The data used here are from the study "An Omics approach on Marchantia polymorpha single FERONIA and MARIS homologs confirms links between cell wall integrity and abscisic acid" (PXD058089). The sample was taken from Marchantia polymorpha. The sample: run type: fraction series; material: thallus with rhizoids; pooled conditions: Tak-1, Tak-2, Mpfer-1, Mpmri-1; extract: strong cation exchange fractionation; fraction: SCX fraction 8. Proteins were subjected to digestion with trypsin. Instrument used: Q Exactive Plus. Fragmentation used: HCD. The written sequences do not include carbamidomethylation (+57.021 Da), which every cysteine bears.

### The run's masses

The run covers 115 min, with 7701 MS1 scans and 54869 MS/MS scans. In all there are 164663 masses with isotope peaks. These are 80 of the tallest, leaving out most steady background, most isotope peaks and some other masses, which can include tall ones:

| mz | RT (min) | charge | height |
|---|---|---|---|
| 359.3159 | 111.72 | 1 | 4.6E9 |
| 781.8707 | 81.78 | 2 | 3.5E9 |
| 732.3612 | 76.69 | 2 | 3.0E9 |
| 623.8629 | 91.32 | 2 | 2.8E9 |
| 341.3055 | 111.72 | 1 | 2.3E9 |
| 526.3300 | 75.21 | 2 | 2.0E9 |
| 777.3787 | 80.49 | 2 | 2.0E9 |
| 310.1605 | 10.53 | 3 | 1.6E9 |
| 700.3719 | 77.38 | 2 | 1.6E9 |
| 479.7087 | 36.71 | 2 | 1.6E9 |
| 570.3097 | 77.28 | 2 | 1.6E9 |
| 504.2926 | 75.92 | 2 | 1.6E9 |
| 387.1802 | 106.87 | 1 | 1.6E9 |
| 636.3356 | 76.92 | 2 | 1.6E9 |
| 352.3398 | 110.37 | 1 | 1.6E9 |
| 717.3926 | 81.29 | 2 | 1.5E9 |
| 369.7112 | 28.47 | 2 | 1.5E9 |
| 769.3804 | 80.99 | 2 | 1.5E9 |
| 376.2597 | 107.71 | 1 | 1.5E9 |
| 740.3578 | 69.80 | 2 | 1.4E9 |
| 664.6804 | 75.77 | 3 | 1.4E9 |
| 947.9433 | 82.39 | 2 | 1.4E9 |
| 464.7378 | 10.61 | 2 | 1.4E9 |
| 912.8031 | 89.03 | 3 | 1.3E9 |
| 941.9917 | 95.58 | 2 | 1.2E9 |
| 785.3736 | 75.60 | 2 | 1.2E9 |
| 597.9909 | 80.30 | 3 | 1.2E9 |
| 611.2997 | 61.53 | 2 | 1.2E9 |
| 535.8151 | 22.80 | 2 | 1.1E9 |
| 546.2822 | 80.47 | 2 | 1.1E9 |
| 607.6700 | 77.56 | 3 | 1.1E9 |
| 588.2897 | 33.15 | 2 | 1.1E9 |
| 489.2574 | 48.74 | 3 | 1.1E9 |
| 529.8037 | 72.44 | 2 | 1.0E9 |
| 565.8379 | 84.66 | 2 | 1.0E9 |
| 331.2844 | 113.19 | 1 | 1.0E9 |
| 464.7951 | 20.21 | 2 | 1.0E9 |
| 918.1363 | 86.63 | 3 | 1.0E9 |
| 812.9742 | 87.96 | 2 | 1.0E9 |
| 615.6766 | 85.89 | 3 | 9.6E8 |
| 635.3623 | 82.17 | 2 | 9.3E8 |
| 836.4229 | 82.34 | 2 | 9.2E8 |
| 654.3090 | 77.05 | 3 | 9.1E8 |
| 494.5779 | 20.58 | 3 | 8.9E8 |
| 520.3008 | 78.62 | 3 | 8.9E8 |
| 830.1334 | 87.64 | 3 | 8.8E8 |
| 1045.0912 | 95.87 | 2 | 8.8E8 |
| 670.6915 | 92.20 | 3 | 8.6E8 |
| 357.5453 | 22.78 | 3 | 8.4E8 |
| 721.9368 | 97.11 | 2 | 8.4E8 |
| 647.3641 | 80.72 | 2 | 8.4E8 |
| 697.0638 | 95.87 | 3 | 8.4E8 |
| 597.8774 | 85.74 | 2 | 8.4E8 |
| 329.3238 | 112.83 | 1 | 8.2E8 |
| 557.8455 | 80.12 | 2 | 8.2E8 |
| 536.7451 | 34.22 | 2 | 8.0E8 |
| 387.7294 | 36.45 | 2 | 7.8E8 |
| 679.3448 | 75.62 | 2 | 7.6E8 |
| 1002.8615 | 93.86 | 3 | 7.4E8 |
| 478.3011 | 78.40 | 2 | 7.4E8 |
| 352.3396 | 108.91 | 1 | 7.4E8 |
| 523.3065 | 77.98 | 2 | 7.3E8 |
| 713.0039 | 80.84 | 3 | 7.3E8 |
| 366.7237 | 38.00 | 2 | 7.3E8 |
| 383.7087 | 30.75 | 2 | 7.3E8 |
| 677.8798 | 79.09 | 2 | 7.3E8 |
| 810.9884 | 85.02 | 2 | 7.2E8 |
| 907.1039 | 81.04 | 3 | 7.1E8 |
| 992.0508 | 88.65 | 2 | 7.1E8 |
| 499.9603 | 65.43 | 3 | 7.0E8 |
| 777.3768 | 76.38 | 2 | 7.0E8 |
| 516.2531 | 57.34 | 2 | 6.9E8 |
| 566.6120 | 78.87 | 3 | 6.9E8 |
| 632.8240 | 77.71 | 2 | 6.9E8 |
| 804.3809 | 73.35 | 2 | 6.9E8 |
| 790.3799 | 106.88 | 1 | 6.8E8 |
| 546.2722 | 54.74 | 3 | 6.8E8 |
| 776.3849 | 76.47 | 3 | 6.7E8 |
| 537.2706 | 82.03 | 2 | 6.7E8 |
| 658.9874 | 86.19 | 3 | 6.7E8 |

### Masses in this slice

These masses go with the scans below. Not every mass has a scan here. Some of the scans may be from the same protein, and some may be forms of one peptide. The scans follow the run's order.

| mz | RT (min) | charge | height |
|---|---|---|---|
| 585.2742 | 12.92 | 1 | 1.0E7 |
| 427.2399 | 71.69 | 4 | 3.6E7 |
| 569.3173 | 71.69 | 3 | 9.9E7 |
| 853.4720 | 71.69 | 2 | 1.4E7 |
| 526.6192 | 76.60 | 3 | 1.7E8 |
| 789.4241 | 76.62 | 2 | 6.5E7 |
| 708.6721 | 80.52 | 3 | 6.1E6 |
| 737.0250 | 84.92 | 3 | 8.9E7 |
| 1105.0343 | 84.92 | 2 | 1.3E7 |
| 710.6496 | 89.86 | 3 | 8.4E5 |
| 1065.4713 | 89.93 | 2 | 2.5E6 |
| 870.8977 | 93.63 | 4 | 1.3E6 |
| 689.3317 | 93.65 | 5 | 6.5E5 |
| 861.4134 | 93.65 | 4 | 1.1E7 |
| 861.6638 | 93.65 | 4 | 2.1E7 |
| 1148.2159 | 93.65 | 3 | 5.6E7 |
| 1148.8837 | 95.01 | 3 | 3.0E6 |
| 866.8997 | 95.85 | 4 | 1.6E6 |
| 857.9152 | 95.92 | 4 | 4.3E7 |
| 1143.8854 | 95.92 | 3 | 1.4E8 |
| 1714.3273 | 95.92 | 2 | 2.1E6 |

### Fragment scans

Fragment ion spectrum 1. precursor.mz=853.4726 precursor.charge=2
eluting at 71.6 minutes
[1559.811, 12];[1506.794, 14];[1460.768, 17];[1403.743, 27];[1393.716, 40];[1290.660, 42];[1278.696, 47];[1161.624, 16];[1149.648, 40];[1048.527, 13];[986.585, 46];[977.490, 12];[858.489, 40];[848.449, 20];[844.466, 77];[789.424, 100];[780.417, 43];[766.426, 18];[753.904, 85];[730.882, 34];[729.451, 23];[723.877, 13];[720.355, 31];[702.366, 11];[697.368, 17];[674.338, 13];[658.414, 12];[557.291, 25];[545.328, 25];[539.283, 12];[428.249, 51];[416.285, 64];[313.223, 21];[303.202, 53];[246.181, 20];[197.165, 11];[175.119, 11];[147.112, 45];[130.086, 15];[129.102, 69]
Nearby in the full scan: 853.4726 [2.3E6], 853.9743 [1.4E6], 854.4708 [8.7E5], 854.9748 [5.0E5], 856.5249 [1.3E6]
Peaks accounted for:
129.102  y1-H2O
130.086  y1-NH3
147.112  y1
246.181  y2
303.202  y3
313.223  b3
416.285  y4
428.249  b4
539.283  b5-H2O
545.328  y5
557.291  b5
658.414  y6
697.368  y12++
702.366  b12++
720.355  b6
729.451  y7
730.882  b13++
753.904  y13++
780.417  b14++
789.424  y14++
844.466  precursor-H2O++
848.449  b7
858.489  y8
977.490  b8
986.585  y9
1048.527  b9
1149.648  y10
1278.696  y11
1290.660  b11
1393.716  y12
1403.743  b12
1460.768  b13
1506.794  y13
Proposed peptide: KALDEYKEALELGVK
Probability correct: 0.99

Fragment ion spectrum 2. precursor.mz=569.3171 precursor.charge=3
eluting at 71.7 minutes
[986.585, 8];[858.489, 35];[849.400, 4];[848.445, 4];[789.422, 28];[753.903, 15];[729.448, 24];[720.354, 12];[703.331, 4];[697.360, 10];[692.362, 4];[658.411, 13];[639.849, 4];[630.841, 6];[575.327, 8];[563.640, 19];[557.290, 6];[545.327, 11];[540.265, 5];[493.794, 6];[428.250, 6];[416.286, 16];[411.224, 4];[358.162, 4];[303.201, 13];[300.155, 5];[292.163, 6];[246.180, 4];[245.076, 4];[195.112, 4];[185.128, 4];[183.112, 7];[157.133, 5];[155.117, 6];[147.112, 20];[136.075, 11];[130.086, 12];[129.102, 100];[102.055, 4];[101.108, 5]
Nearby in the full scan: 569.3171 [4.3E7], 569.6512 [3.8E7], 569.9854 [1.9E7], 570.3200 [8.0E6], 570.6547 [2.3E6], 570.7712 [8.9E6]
Same neutral mass as scan 1, in a different charge state and at about the same time. Recurring here: scan 1's y5, y6, y7, y8, y9, y12++, y13++ and y14++.
Peaks accounted for:
101.108  a1
102.055  Imm-E
129.102  y1-H2O
130.086  y1-NH3
136.075  Imm-Y
147.112  y1
157.133  internal AL-CO
183.112  b2-NH3
185.128  internal AL
245.076  internal DE
246.180  y2
292.163  internal YK
300.155  internal ALD
303.201  y3
358.162  internal LDE
411.224  b4-NH3
416.286  y4
428.250  b4
493.794  y9++
540.265  b5-NH3
545.327  y5
557.290  b5
563.640  precursor-NH3+++
575.327  y10++
630.841  y11-H2O++
639.849  y11++
658.411  y6
692.362  a6
697.360  y12++
703.331  b6-NH3
720.354  b6
729.448  y7
753.903  y13++
789.422  y14++
848.445  b7
858.489  y8
986.585  y9
Proposed peptide: KALDEYKEALELGVK
Probability correct: 0.99

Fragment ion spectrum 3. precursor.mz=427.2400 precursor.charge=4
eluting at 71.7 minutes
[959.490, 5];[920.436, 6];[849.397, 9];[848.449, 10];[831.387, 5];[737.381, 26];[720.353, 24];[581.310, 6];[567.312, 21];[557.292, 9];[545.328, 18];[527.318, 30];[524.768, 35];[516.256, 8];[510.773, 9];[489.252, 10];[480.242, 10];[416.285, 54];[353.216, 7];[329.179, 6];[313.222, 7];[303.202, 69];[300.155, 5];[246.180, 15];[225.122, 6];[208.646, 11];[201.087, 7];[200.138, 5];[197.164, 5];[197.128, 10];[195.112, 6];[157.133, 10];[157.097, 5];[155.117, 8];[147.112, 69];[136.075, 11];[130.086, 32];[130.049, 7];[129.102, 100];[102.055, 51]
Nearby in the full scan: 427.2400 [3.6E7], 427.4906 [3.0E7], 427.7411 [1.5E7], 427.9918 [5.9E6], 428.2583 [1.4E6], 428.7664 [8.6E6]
The same neutral mass as scan 1, at another charge and at about the same time. Shared peaks include scan 1's b5, b6, b7, y1, y2, y3, y4 and y5.
Peaks accounted for:
102.055  Imm-E
129.102  y1-H2O
130.086  y1-NH3
136.075  Imm-Y
147.112  y1
157.097  internal GV
200.138  b2
201.087  internal EA
208.646  y4++
246.180  y2
300.155  internal ALD
303.202  y3
313.222  b3
329.179  internal KEA
416.285  y4
480.242  b8-H2O++
489.252  b8++
516.256  b9-NH3++
524.768  b9++
527.318  y5-H2O
545.328  y5
557.292  b5
581.310  b10++
720.353  b6
848.449  b7
Proposed peptide: KALDEYKEALELGVK
Probability correct: 0.99

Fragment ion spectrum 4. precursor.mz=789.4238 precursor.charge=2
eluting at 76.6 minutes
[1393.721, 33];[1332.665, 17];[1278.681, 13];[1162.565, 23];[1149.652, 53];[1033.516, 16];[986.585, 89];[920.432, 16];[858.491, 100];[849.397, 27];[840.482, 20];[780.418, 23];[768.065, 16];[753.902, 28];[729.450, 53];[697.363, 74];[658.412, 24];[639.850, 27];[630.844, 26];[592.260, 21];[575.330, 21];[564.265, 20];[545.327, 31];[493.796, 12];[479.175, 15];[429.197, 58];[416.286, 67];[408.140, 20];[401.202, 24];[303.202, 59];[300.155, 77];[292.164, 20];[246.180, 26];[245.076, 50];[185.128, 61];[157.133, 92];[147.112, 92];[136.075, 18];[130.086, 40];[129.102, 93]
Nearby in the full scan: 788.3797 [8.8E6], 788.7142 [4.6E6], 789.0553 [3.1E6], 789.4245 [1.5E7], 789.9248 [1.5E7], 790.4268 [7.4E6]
Against scan 2, this peptide measures about 128.10 Da lighter. Shared peaks include scan 2's y7, y8, y9, y9++, y10++, y11++, y12++ and y13++. Shifted by that mass: that scan's b4 to 300.155 (b3 here), b5 to 429.197 (b4 here), b6 to 592.260 (b5 here).
Peaks accounted for:
129.102  y1-H2O
130.086  y1-NH3
136.075  Imm-Y
147.112  y1
157.133  a2
185.128  b2
245.076  internal DE
246.180  y2
292.164  internal YK
300.155  b3
303.202  y3
401.202  a4
408.140  internal DEY
416.286  y4
429.197  b4
493.796  y9++
545.327  y5
564.265  a5
575.330  y10++
592.260  b5
630.844  y11-H2O++
639.850  y11++
658.412  y6
697.363  y12++
729.450  y7
753.902  y13++
780.418  precursor-H2O++
840.482  y8-H2O
849.397  b7
858.491  y8
920.432  b8
986.585  y9
1033.516  b9
1149.652  y10
1162.565  b10
1278.681  y11
1332.665  b12
1393.721  y12
Proposed peptide: ALDEYKEALELGVK
Probability correct: 0.99

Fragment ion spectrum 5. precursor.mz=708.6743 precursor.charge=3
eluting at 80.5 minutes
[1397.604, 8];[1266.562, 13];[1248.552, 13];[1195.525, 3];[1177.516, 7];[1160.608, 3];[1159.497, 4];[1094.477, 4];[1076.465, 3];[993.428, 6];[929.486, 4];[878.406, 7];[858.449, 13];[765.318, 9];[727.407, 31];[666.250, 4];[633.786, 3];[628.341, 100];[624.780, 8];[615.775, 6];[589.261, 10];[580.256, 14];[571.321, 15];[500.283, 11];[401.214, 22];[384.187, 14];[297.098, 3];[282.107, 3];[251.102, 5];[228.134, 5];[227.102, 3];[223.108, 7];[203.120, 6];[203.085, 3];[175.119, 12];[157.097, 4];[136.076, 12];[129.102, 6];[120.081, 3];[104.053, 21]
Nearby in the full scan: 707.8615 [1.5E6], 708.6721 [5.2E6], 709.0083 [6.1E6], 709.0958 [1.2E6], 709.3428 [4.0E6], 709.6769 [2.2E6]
Peaks accounted for:
104.053  Imm-M
129.102  internal VG-CO
136.076  Imm-Y
157.097  internal VG
175.119  y1
203.085  internal AM
223.108  a2
227.102  internal PE
228.134  internal VGA
251.102  b2
384.187  y3-NH3
401.214  y3
500.283  y4
571.321  y5
589.261  b10-H2O++
624.780  b11-H2O++
628.341  y6
633.786  b11++
666.250  b5
727.407  y7
765.318  b6
858.449  y8
878.406  b7
929.486  y9
993.428  b8
1076.465  b9-H2O
1094.477  b9
1177.516  b10-H2O
1195.525  b10
1248.552  b11-H2O
1266.562  b11
1397.604  b12
Proposed peptide: SYYDHVLDTTAMVGAVPER
Probability correct: 0.99

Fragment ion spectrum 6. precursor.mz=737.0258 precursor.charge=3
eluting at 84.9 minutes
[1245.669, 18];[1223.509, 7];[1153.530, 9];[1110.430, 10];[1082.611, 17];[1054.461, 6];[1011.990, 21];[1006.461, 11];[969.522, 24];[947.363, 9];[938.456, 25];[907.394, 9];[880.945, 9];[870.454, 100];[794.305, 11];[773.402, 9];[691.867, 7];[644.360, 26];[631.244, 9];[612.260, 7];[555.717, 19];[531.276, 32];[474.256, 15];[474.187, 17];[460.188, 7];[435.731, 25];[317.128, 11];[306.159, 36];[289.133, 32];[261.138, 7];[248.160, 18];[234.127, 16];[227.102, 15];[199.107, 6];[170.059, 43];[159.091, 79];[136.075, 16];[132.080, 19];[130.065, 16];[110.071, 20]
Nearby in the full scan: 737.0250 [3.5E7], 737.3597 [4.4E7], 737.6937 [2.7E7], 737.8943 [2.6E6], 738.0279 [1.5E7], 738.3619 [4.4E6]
Peaks accounted for:
110.071  Imm-H
136.075  Imm-Y
159.091  Imm-W
199.107  internal PE-CO
227.102  internal PE
248.160  y2
306.159  a2
435.731  y8++
474.187  b7-NH3++
474.256  y4
531.276  y5
555.717  b8-NH3++
612.260  b9-NH3++
644.360  y6
691.867  y12++
773.402  y7
870.454  y8
880.945  y15++
938.456  y16++
947.363  b7-NH3
969.522  y9
1011.990  y17++
1082.611  y10
1110.430  b8-NH3
1223.509  b9-NH3
1245.669  y11
Proposed peptide: WFDTNYHYIVPEIGPETK
Probability correct: 0.99

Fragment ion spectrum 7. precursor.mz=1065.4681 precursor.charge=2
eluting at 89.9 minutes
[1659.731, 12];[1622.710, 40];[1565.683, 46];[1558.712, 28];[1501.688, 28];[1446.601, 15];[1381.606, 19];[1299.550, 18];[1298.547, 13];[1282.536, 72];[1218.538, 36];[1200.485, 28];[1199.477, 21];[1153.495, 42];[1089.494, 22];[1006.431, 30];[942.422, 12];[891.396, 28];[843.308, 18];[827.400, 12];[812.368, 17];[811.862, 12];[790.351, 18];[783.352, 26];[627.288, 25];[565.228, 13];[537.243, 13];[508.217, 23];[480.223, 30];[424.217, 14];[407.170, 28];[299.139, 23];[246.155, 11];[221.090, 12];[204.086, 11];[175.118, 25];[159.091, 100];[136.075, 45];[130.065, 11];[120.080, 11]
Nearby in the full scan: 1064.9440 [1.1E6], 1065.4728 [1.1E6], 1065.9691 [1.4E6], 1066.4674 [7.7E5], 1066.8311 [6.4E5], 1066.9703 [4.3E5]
Peaks accounted for:
120.080  Imm-F
136.075  Imm-Y
159.091  Imm-W
175.118  y1
221.090  b2
246.155  y2
407.170  b3
480.223  y4
508.217  b4
627.288  y5
783.352  y13++
790.351  y6
811.862  y14++
812.368  y14++ M+1
827.400  y7-CH4SO
891.396  y7
942.422  y8-CH4SO
1006.431  y8
1089.494  y9-CH4SO
1153.495  y9
1218.538  y10-CH4SO
1282.536  y10
1381.606  y11
1501.688  y13-CH4SO
1558.712  y14-CH4SO
1565.683  y13
1622.710  y14
Proposed peptide: YGWTGPSVEFDTYFSM(ox)AR
Probability correct: 0.99

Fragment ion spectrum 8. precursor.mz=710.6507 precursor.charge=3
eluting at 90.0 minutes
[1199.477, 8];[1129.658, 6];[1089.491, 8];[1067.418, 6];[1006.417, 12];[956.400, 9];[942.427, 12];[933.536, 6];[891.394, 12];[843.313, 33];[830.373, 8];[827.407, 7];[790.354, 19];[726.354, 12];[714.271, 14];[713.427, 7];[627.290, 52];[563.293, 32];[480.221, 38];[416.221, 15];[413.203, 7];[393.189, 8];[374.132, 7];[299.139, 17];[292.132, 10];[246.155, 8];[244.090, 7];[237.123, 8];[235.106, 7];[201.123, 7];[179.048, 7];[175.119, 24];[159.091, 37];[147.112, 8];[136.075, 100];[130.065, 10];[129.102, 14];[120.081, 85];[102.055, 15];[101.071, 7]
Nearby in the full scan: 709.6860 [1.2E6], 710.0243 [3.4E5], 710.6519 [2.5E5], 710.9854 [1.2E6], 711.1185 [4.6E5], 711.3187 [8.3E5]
The same neutral mass as scan 7, in a different charge state and at about the same time. Shared peaks include that scan's y1, y2, y4, y5, y6, y7 and y8.
Peaks accounted for:
102.055  Imm-E
120.081  Imm-F
136.075  Imm-Y
159.091  Imm-W
175.119  y1
235.106  internal FS
246.155  y2
393.189  y3
413.203  internal PSVE
416.221  y4-CH4SO
480.221  y4
563.293  y5-CH4SO
627.290  y5
726.354  y6-CH4SO
790.354  y6
827.407  y7-CH4SO
830.373  b8-H2O
891.394  y7
942.427  y8-CH4SO
1006.417  y8
1089.491  y9-CH4SO
Proposed peptide: YGWTGPSVEFDTYFSM(ox)AR
Probability correct: 0.90

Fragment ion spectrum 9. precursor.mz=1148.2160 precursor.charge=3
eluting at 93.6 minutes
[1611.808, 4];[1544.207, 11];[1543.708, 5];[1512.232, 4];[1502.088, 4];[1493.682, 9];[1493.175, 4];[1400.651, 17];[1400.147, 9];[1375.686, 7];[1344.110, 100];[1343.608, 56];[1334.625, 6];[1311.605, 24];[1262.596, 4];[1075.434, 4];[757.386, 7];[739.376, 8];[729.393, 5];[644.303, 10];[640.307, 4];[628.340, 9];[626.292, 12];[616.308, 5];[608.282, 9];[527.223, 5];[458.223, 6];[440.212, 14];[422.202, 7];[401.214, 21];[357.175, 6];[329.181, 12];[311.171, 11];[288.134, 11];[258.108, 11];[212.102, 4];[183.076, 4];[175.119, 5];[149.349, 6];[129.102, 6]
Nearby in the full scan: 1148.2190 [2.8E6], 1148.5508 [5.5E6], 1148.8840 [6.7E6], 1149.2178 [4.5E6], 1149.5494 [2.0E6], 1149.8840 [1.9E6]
Relative to scan 5, the neutral mass is about 1318.63 Da heavier. Shared peaks include that scan's y1, y3 and y6.
Peaks accounted for:
175.119  y1
183.076  b2-H2O
258.108  b3
288.134  internal TW
329.181  a4
357.175  b4
401.214  y3
440.212  b5-H2O
458.223  b5
616.308  a6
626.292  b6-H2O
628.340  y6
644.303  b6
729.393  a7
739.376  b7-H2O
757.386  b7
1262.596  y12
1334.625  y24-H2O++
1375.686  y13
1611.808  y15
Proposed peptide: EAGVTWIPSNTFSYYDHVLDTTAM(ox)VGAVPER
Probability correct: 0.90

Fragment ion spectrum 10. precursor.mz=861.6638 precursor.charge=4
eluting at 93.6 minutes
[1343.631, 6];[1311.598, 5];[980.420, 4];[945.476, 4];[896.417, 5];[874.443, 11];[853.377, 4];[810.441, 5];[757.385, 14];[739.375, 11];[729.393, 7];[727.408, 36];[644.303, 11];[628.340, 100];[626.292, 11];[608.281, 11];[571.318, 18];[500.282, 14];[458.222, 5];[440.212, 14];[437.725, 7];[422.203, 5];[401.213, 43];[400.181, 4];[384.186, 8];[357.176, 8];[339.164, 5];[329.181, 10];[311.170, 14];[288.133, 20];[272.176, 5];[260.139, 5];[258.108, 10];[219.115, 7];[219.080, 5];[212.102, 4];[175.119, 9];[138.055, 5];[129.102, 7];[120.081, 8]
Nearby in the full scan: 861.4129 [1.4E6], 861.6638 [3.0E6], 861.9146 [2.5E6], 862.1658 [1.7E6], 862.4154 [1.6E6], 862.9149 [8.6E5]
Peaks accounted for:
120.081  Imm-F
175.119  y1
219.080  internal AM(ox)
258.108  b3
260.139  internal TW-CO
288.133  internal TW
329.181  a4
339.164  b4-H2O
357.176  b4
384.186  y3-NH3
400.181  internal PSNT
401.213  y3
437.725  y8++
440.212  b5-H2O
458.222  b5
500.282  y4
571.318  y5
626.292  b6-H2O
628.340  y6
644.303  b6
727.408  y7
729.393  a7
739.375  b7-H2O
757.385  b7
810.441  y8-CH4SO
874.443  y8
945.476  y9
1343.631  y24++
Proposed peptide: EAGVTWIPSNTFSYYDHVLDTTAM(ox)VGAVPER at M+1
Probability correct: 0.90

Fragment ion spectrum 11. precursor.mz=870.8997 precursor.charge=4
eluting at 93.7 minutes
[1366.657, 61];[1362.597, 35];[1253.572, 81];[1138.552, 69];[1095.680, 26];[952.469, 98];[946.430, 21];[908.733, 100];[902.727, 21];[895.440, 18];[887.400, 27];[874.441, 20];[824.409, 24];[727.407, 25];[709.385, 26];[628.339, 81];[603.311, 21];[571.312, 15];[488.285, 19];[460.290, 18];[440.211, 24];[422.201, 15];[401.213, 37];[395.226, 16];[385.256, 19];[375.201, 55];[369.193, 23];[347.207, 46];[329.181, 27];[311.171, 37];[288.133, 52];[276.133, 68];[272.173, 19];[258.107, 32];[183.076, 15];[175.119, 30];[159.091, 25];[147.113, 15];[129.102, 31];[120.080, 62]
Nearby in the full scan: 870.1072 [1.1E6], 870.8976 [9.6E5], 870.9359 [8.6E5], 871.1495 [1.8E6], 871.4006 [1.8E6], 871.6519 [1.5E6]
Peaks accounted for:
120.080  Imm-F
159.091  Imm-W
175.119  y1
183.076  b2-H2O
258.107  b3
288.133  internal TW
329.181  internal AGVT
401.213  y3
440.211  b5-H2O
571.312  y5
628.339  y6
727.407  y7
874.441  y8
908.733  y24+++
946.430  y25+++
1138.552  b11-H2O
1362.597  y24++
Proposed peptide: EAGVTWIPSNTFSYYDHVLDTTAM(ox)VGAVPER plus a calcium ion in place of two protons (+37.947 Da), site not determined
Probability correct: 0.40

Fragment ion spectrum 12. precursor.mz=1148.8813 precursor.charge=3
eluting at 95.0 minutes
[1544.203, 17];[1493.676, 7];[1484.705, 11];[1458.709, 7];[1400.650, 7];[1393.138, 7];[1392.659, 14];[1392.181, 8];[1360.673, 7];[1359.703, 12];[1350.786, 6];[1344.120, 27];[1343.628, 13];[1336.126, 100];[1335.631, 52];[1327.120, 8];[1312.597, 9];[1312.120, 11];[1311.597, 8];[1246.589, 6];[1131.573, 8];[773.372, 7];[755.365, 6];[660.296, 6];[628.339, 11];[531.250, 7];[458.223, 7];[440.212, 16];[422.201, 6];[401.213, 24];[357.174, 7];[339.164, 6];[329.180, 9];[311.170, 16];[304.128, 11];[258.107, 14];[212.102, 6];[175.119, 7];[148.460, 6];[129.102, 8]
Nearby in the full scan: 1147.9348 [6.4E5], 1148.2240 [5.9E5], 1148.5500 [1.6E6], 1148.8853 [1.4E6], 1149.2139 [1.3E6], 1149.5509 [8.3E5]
Peaks accounted for:
175.119  y1
258.107  b3
304.128  internal TW(ox)
329.180  a4
339.164  b4-H2O
357.174  b4
401.213  y3
440.212  b5-H2O
458.223  b5
628.339  y6
660.296  b6
755.365  b7-H2O
773.372  b7
1131.573  y11
1246.589  y12
1327.120  y24-NH3++
1335.631  y24++
1336.126  y24++ M+1
1359.703  y13
1392.181  y25++
1484.705  y26-NH3++
Proposed peptide: EAGVTW(ox)IPSNTFSYYDHVLDTTAMVGAVPER at M+2
Probability correct: 0.90

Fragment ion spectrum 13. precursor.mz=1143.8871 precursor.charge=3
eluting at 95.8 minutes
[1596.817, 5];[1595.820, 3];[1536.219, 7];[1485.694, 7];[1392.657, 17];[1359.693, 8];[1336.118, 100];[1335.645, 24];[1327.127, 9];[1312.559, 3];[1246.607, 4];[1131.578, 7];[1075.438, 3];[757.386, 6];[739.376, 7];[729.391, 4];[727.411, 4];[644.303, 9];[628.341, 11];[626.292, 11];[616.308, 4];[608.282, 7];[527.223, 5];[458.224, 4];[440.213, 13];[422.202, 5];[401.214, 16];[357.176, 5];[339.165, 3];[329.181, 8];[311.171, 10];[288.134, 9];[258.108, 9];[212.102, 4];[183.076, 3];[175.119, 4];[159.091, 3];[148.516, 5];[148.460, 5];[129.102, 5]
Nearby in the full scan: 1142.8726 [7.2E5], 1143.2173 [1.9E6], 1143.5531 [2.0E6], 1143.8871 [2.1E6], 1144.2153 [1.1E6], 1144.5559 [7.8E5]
Peaks accounted for:
159.091  Imm-W
175.119  y1
183.076  b2-H2O
258.108  b3
288.134  internal TW
329.181  a4
339.165  b4-H2O
357.176  b4
401.214  y3
440.213  b5-H2O
458.224  b5
616.308  a6
626.292  b6-H2O
628.341  y6
644.303  b6
727.411  y7
729.391  a7
739.376  b7-H2O
757.386  b7
1131.578  y11
1246.607  y12
1336.118  y24++
1359.693  y13
1392.657  y25++
1485.694  y26++
1536.219  y27++
1595.820  y15
1596.817  y15 M+1
Proposed peptide: EAGVTWIPSN(deam)TFSYYDHVLDTTAMVGAVPER at M+2
Probability correct: 0.90

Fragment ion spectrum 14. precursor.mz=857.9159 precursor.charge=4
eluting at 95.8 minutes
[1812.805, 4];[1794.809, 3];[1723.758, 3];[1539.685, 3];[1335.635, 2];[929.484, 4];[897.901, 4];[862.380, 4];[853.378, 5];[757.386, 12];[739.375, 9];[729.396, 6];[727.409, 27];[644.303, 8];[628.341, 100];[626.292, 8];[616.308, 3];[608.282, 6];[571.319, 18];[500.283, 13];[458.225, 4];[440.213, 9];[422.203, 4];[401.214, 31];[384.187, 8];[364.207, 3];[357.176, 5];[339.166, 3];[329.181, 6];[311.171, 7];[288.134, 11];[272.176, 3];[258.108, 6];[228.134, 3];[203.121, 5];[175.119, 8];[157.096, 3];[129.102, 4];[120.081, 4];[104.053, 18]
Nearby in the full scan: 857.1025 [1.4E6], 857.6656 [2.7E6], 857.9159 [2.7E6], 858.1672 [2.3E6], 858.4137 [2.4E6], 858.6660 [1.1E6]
Peaks accounted for:
104.053  Imm-M
120.081  Imm-F
129.102  internal GV-CO
157.096  internal GV
175.119  y1
228.134  internal AGV
258.108  b3
288.134  internal TW
329.181  a4
339.166  b4-H2O
357.176  b4
364.207  y7++
384.187  y3-NH3
401.214  y3
440.213  b5-H2O
458.225  b5
500.283  y4
571.319  y5
616.308  a6
626.292  b6-H2O
628.341  y6
644.303  b6
727.409  y7
729.396  a7
739.375  b7-H2O
757.386  b7
929.484  y9
1335.635  y24++
Proposed peptide: EAGVTWIPSNTFSYYDHVLDTTAMVGAVPER at M+2
Probability correct: 0.90

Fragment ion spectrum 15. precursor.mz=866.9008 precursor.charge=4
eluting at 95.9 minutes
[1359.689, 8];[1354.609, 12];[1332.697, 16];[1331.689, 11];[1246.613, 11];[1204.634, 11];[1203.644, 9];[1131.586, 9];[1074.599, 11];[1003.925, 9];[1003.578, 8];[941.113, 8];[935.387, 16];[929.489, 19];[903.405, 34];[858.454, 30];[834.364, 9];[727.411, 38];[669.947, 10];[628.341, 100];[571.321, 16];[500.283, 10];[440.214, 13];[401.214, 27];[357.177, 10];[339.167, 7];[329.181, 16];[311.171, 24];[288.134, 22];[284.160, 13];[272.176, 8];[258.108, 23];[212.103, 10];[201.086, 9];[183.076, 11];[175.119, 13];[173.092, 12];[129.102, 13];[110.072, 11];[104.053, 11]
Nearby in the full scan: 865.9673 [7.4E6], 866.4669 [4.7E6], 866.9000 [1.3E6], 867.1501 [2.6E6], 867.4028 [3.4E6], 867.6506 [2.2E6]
Against scan 9, the neutral mass is about 21.95 Da heavier. The peaks in common include scan 9's b3, b4, y1, y3 and y6.
Peaks accounted for:
104.053  Imm-M
110.072  Imm-H
173.092  a2
175.119  y1
183.076  b2-H2O
201.086  b2
258.108  b3
288.134  internal TW
329.181  a4
339.167  b4-H2O
357.177  b4
401.214  y3
440.214  b5-H2O
500.283  y4
571.321  y5
628.341  y6
727.411  y7
858.454  y8
903.405  y24+++
929.489  y9
1003.925  b17++
1131.586  y11
1246.613  y12
1354.609  y24++
1359.689  y13
Proposed peptide: EAGVTWIPSNTFSYYDHVLDTTAMVGAVPER and a calcium ion in place of two protons (+37.947 Da), position not fixed by the fragments
Probability correct: 0.90

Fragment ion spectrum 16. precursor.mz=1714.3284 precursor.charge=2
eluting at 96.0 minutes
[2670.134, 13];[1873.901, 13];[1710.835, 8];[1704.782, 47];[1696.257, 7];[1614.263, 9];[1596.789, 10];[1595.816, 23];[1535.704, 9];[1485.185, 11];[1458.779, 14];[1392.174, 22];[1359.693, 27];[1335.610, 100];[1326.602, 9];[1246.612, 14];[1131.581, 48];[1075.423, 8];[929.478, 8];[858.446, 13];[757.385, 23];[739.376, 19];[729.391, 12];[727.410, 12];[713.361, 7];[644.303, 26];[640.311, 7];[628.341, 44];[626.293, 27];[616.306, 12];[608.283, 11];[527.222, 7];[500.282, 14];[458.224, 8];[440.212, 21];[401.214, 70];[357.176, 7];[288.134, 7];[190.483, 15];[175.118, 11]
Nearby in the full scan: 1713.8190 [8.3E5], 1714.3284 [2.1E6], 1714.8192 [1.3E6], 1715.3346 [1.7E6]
Peaks accounted for:
175.118  y1
288.134  internal TW
357.176  b4
401.214  y3
440.212  b5-H2O
458.224  b5
500.282  y4
616.306  a6
626.293  b6-H2O
628.341  y6
644.303  b6
727.410  y7
729.391  a7
739.376  b7-H2O
757.385  b7
858.446  y8
929.478  y9
1131.581  y11
1246.612  y12
1335.610  y24++
1359.693  y13
1392.174  y25++
1595.816  y15
1710.835  y16
1873.901  y17
Proposed peptide: EAGVTWIPSNTFSYYDHVLDTTAMVGAVPER at M+1
Probability correct: 0.99

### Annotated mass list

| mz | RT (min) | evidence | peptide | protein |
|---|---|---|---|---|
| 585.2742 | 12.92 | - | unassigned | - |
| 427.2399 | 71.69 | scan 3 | KALDEYKEALELGVK | 5-methyltetrahydropteroyltriglutamate--homocysteine S-methyltransferase (A0AAF6ALH6) |
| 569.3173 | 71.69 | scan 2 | KALDEYKEALELGVK | 5-methyltetrahydropteroyltriglutamate--homocysteine S-methyltransferase (A0AAF6ALH6) |
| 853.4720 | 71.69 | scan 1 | KALDEYKEALELGVK | 5-methyltetrahydropteroyltriglutamate--homocysteine S-methyltransferase (A0AAF6ALH6) |
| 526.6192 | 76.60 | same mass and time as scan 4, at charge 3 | ALDEYKEALELGVK | 5-methyltetrahydropteroyltriglutamate--homocysteine S-methyltransferase (A0AAF6ALH6) |
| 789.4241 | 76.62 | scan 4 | ALDEYKEALELGVK | 5-methyltetrahydropteroyltriglutamate--homocysteine S-methyltransferase (A0AAF6ALH6) |
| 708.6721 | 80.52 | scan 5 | SYYDHVLDTTAMVGAVPER | 5-methyltetrahydropteroyltriglutamate--homocysteine S-methyltransferase (A0AAF6ALH6) |
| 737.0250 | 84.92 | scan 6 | WFDTNYHYIVPEIGPETK | 5-methyltetrahydropteroyltriglutamate--homocysteine S-methyltransferase (A0AAF6ALH6) |
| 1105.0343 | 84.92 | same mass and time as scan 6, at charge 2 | WFDTNYHYIVPEIGPETK | 5-methyltetrahydropteroyltriglutamate--homocysteine S-methyltransferase (A0AAF6ALH6) |
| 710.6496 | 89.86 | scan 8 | YGWTGPSVEFDTYFSM(ox)AR | 5-methyltetrahydropteroyltriglutamate--homocysteine S-methyltransferase (A0AAF6ALH6) |
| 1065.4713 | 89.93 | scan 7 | YGWTGPSVEFDTYFSM(ox)AR | 5-methyltetrahydropteroyltriglutamate--homocysteine S-methyltransferase (A0AAF6ALH6) |
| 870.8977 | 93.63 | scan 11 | EAGVTWIPSNTFSYYDHVLDTTAM(ox)VGAVPER, carrying a calcium ion in place of two protons (+37.947 Da) at an undetermined site (only a guess) | 5-methyltetrahydropteroyltriglutamate--homocysteine S-methyltransferase (A0AAF6ALH6), if the peptide is right |
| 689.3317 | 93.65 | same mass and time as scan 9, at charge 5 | EAGVTWIPSNTFSYYDHVLDTTAM(ox)VGAVPER | 5-methyltetrahydropteroyltriglutamate--homocysteine S-methyltransferase (A0AAF6ALH6) |
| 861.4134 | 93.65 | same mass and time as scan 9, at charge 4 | EAGVTWIPSNTFSYYDHVLDTTAM(ox)VGAVPER | 5-methyltetrahydropteroyltriglutamate--homocysteine S-methyltransferase (A0AAF6ALH6) |
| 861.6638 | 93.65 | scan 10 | EAGVTWIPSNTFSYYDHVLDTTAM(ox)VGAVPER at M+1 | 5-methyltetrahydropteroyltriglutamate--homocysteine S-methyltransferase (A0AAF6ALH6) |
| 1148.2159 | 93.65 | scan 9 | EAGVTWIPSNTFSYYDHVLDTTAM(ox)VGAVPER | 5-methyltetrahydropteroyltriglutamate--homocysteine S-methyltransferase (A0AAF6ALH6) |
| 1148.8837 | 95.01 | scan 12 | EAGVTW(ox)IPSNTFSYYDHVLDTTAMVGAVPER at M+2 | 5-methyltetrahydropteroyltriglutamate--homocysteine S-methyltransferase (A0AAF6ALH6) |
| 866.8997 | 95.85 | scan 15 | EAGVTWIPSNTFSYYDHVLDTTAMVGAVPER with a calcium ion in place of two protons (+37.947 Da) (unlocalised) | 5-methyltetrahydropteroyltriglutamate--homocysteine S-methyltransferase (A0AAF6ALH6) |
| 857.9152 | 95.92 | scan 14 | EAGVTWIPSNTFSYYDHVLDTTAMVGAVPER at M+2 | 5-methyltetrahydropteroyltriglutamate--homocysteine S-methyltransferase (A0AAF6ALH6) |
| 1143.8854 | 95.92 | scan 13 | EAGVTWIPSN(deam)TFSYYDHVLDTTAMVGAVPER at M+2 | 5-methyltetrahydropteroyltriglutamate--homocysteine S-methyltransferase (A0AAF6ALH6) |
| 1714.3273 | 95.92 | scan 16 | EAGVTWIPSNTFSYYDHVLDTTAMVGAVPER at M+1 | 5-methyltetrahydropteroyltriglutamate--homocysteine S-methyltransferase (A0AAF6ALH6) |

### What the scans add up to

- Scans 1, 2, 3, 4, 5, 6, 7, 8, 9, 10, 12, 13, 14, 15 and 16: 6 peptides of 5-methyltetrahydropteroyltriglutamate--homocysteine S-methyltransferase (Mp_1g04570, A0AAF6ALH6). These scans cover residues 131-179, 192-209 and 216-230 of its 845 residues. Scan 11 may belong here too.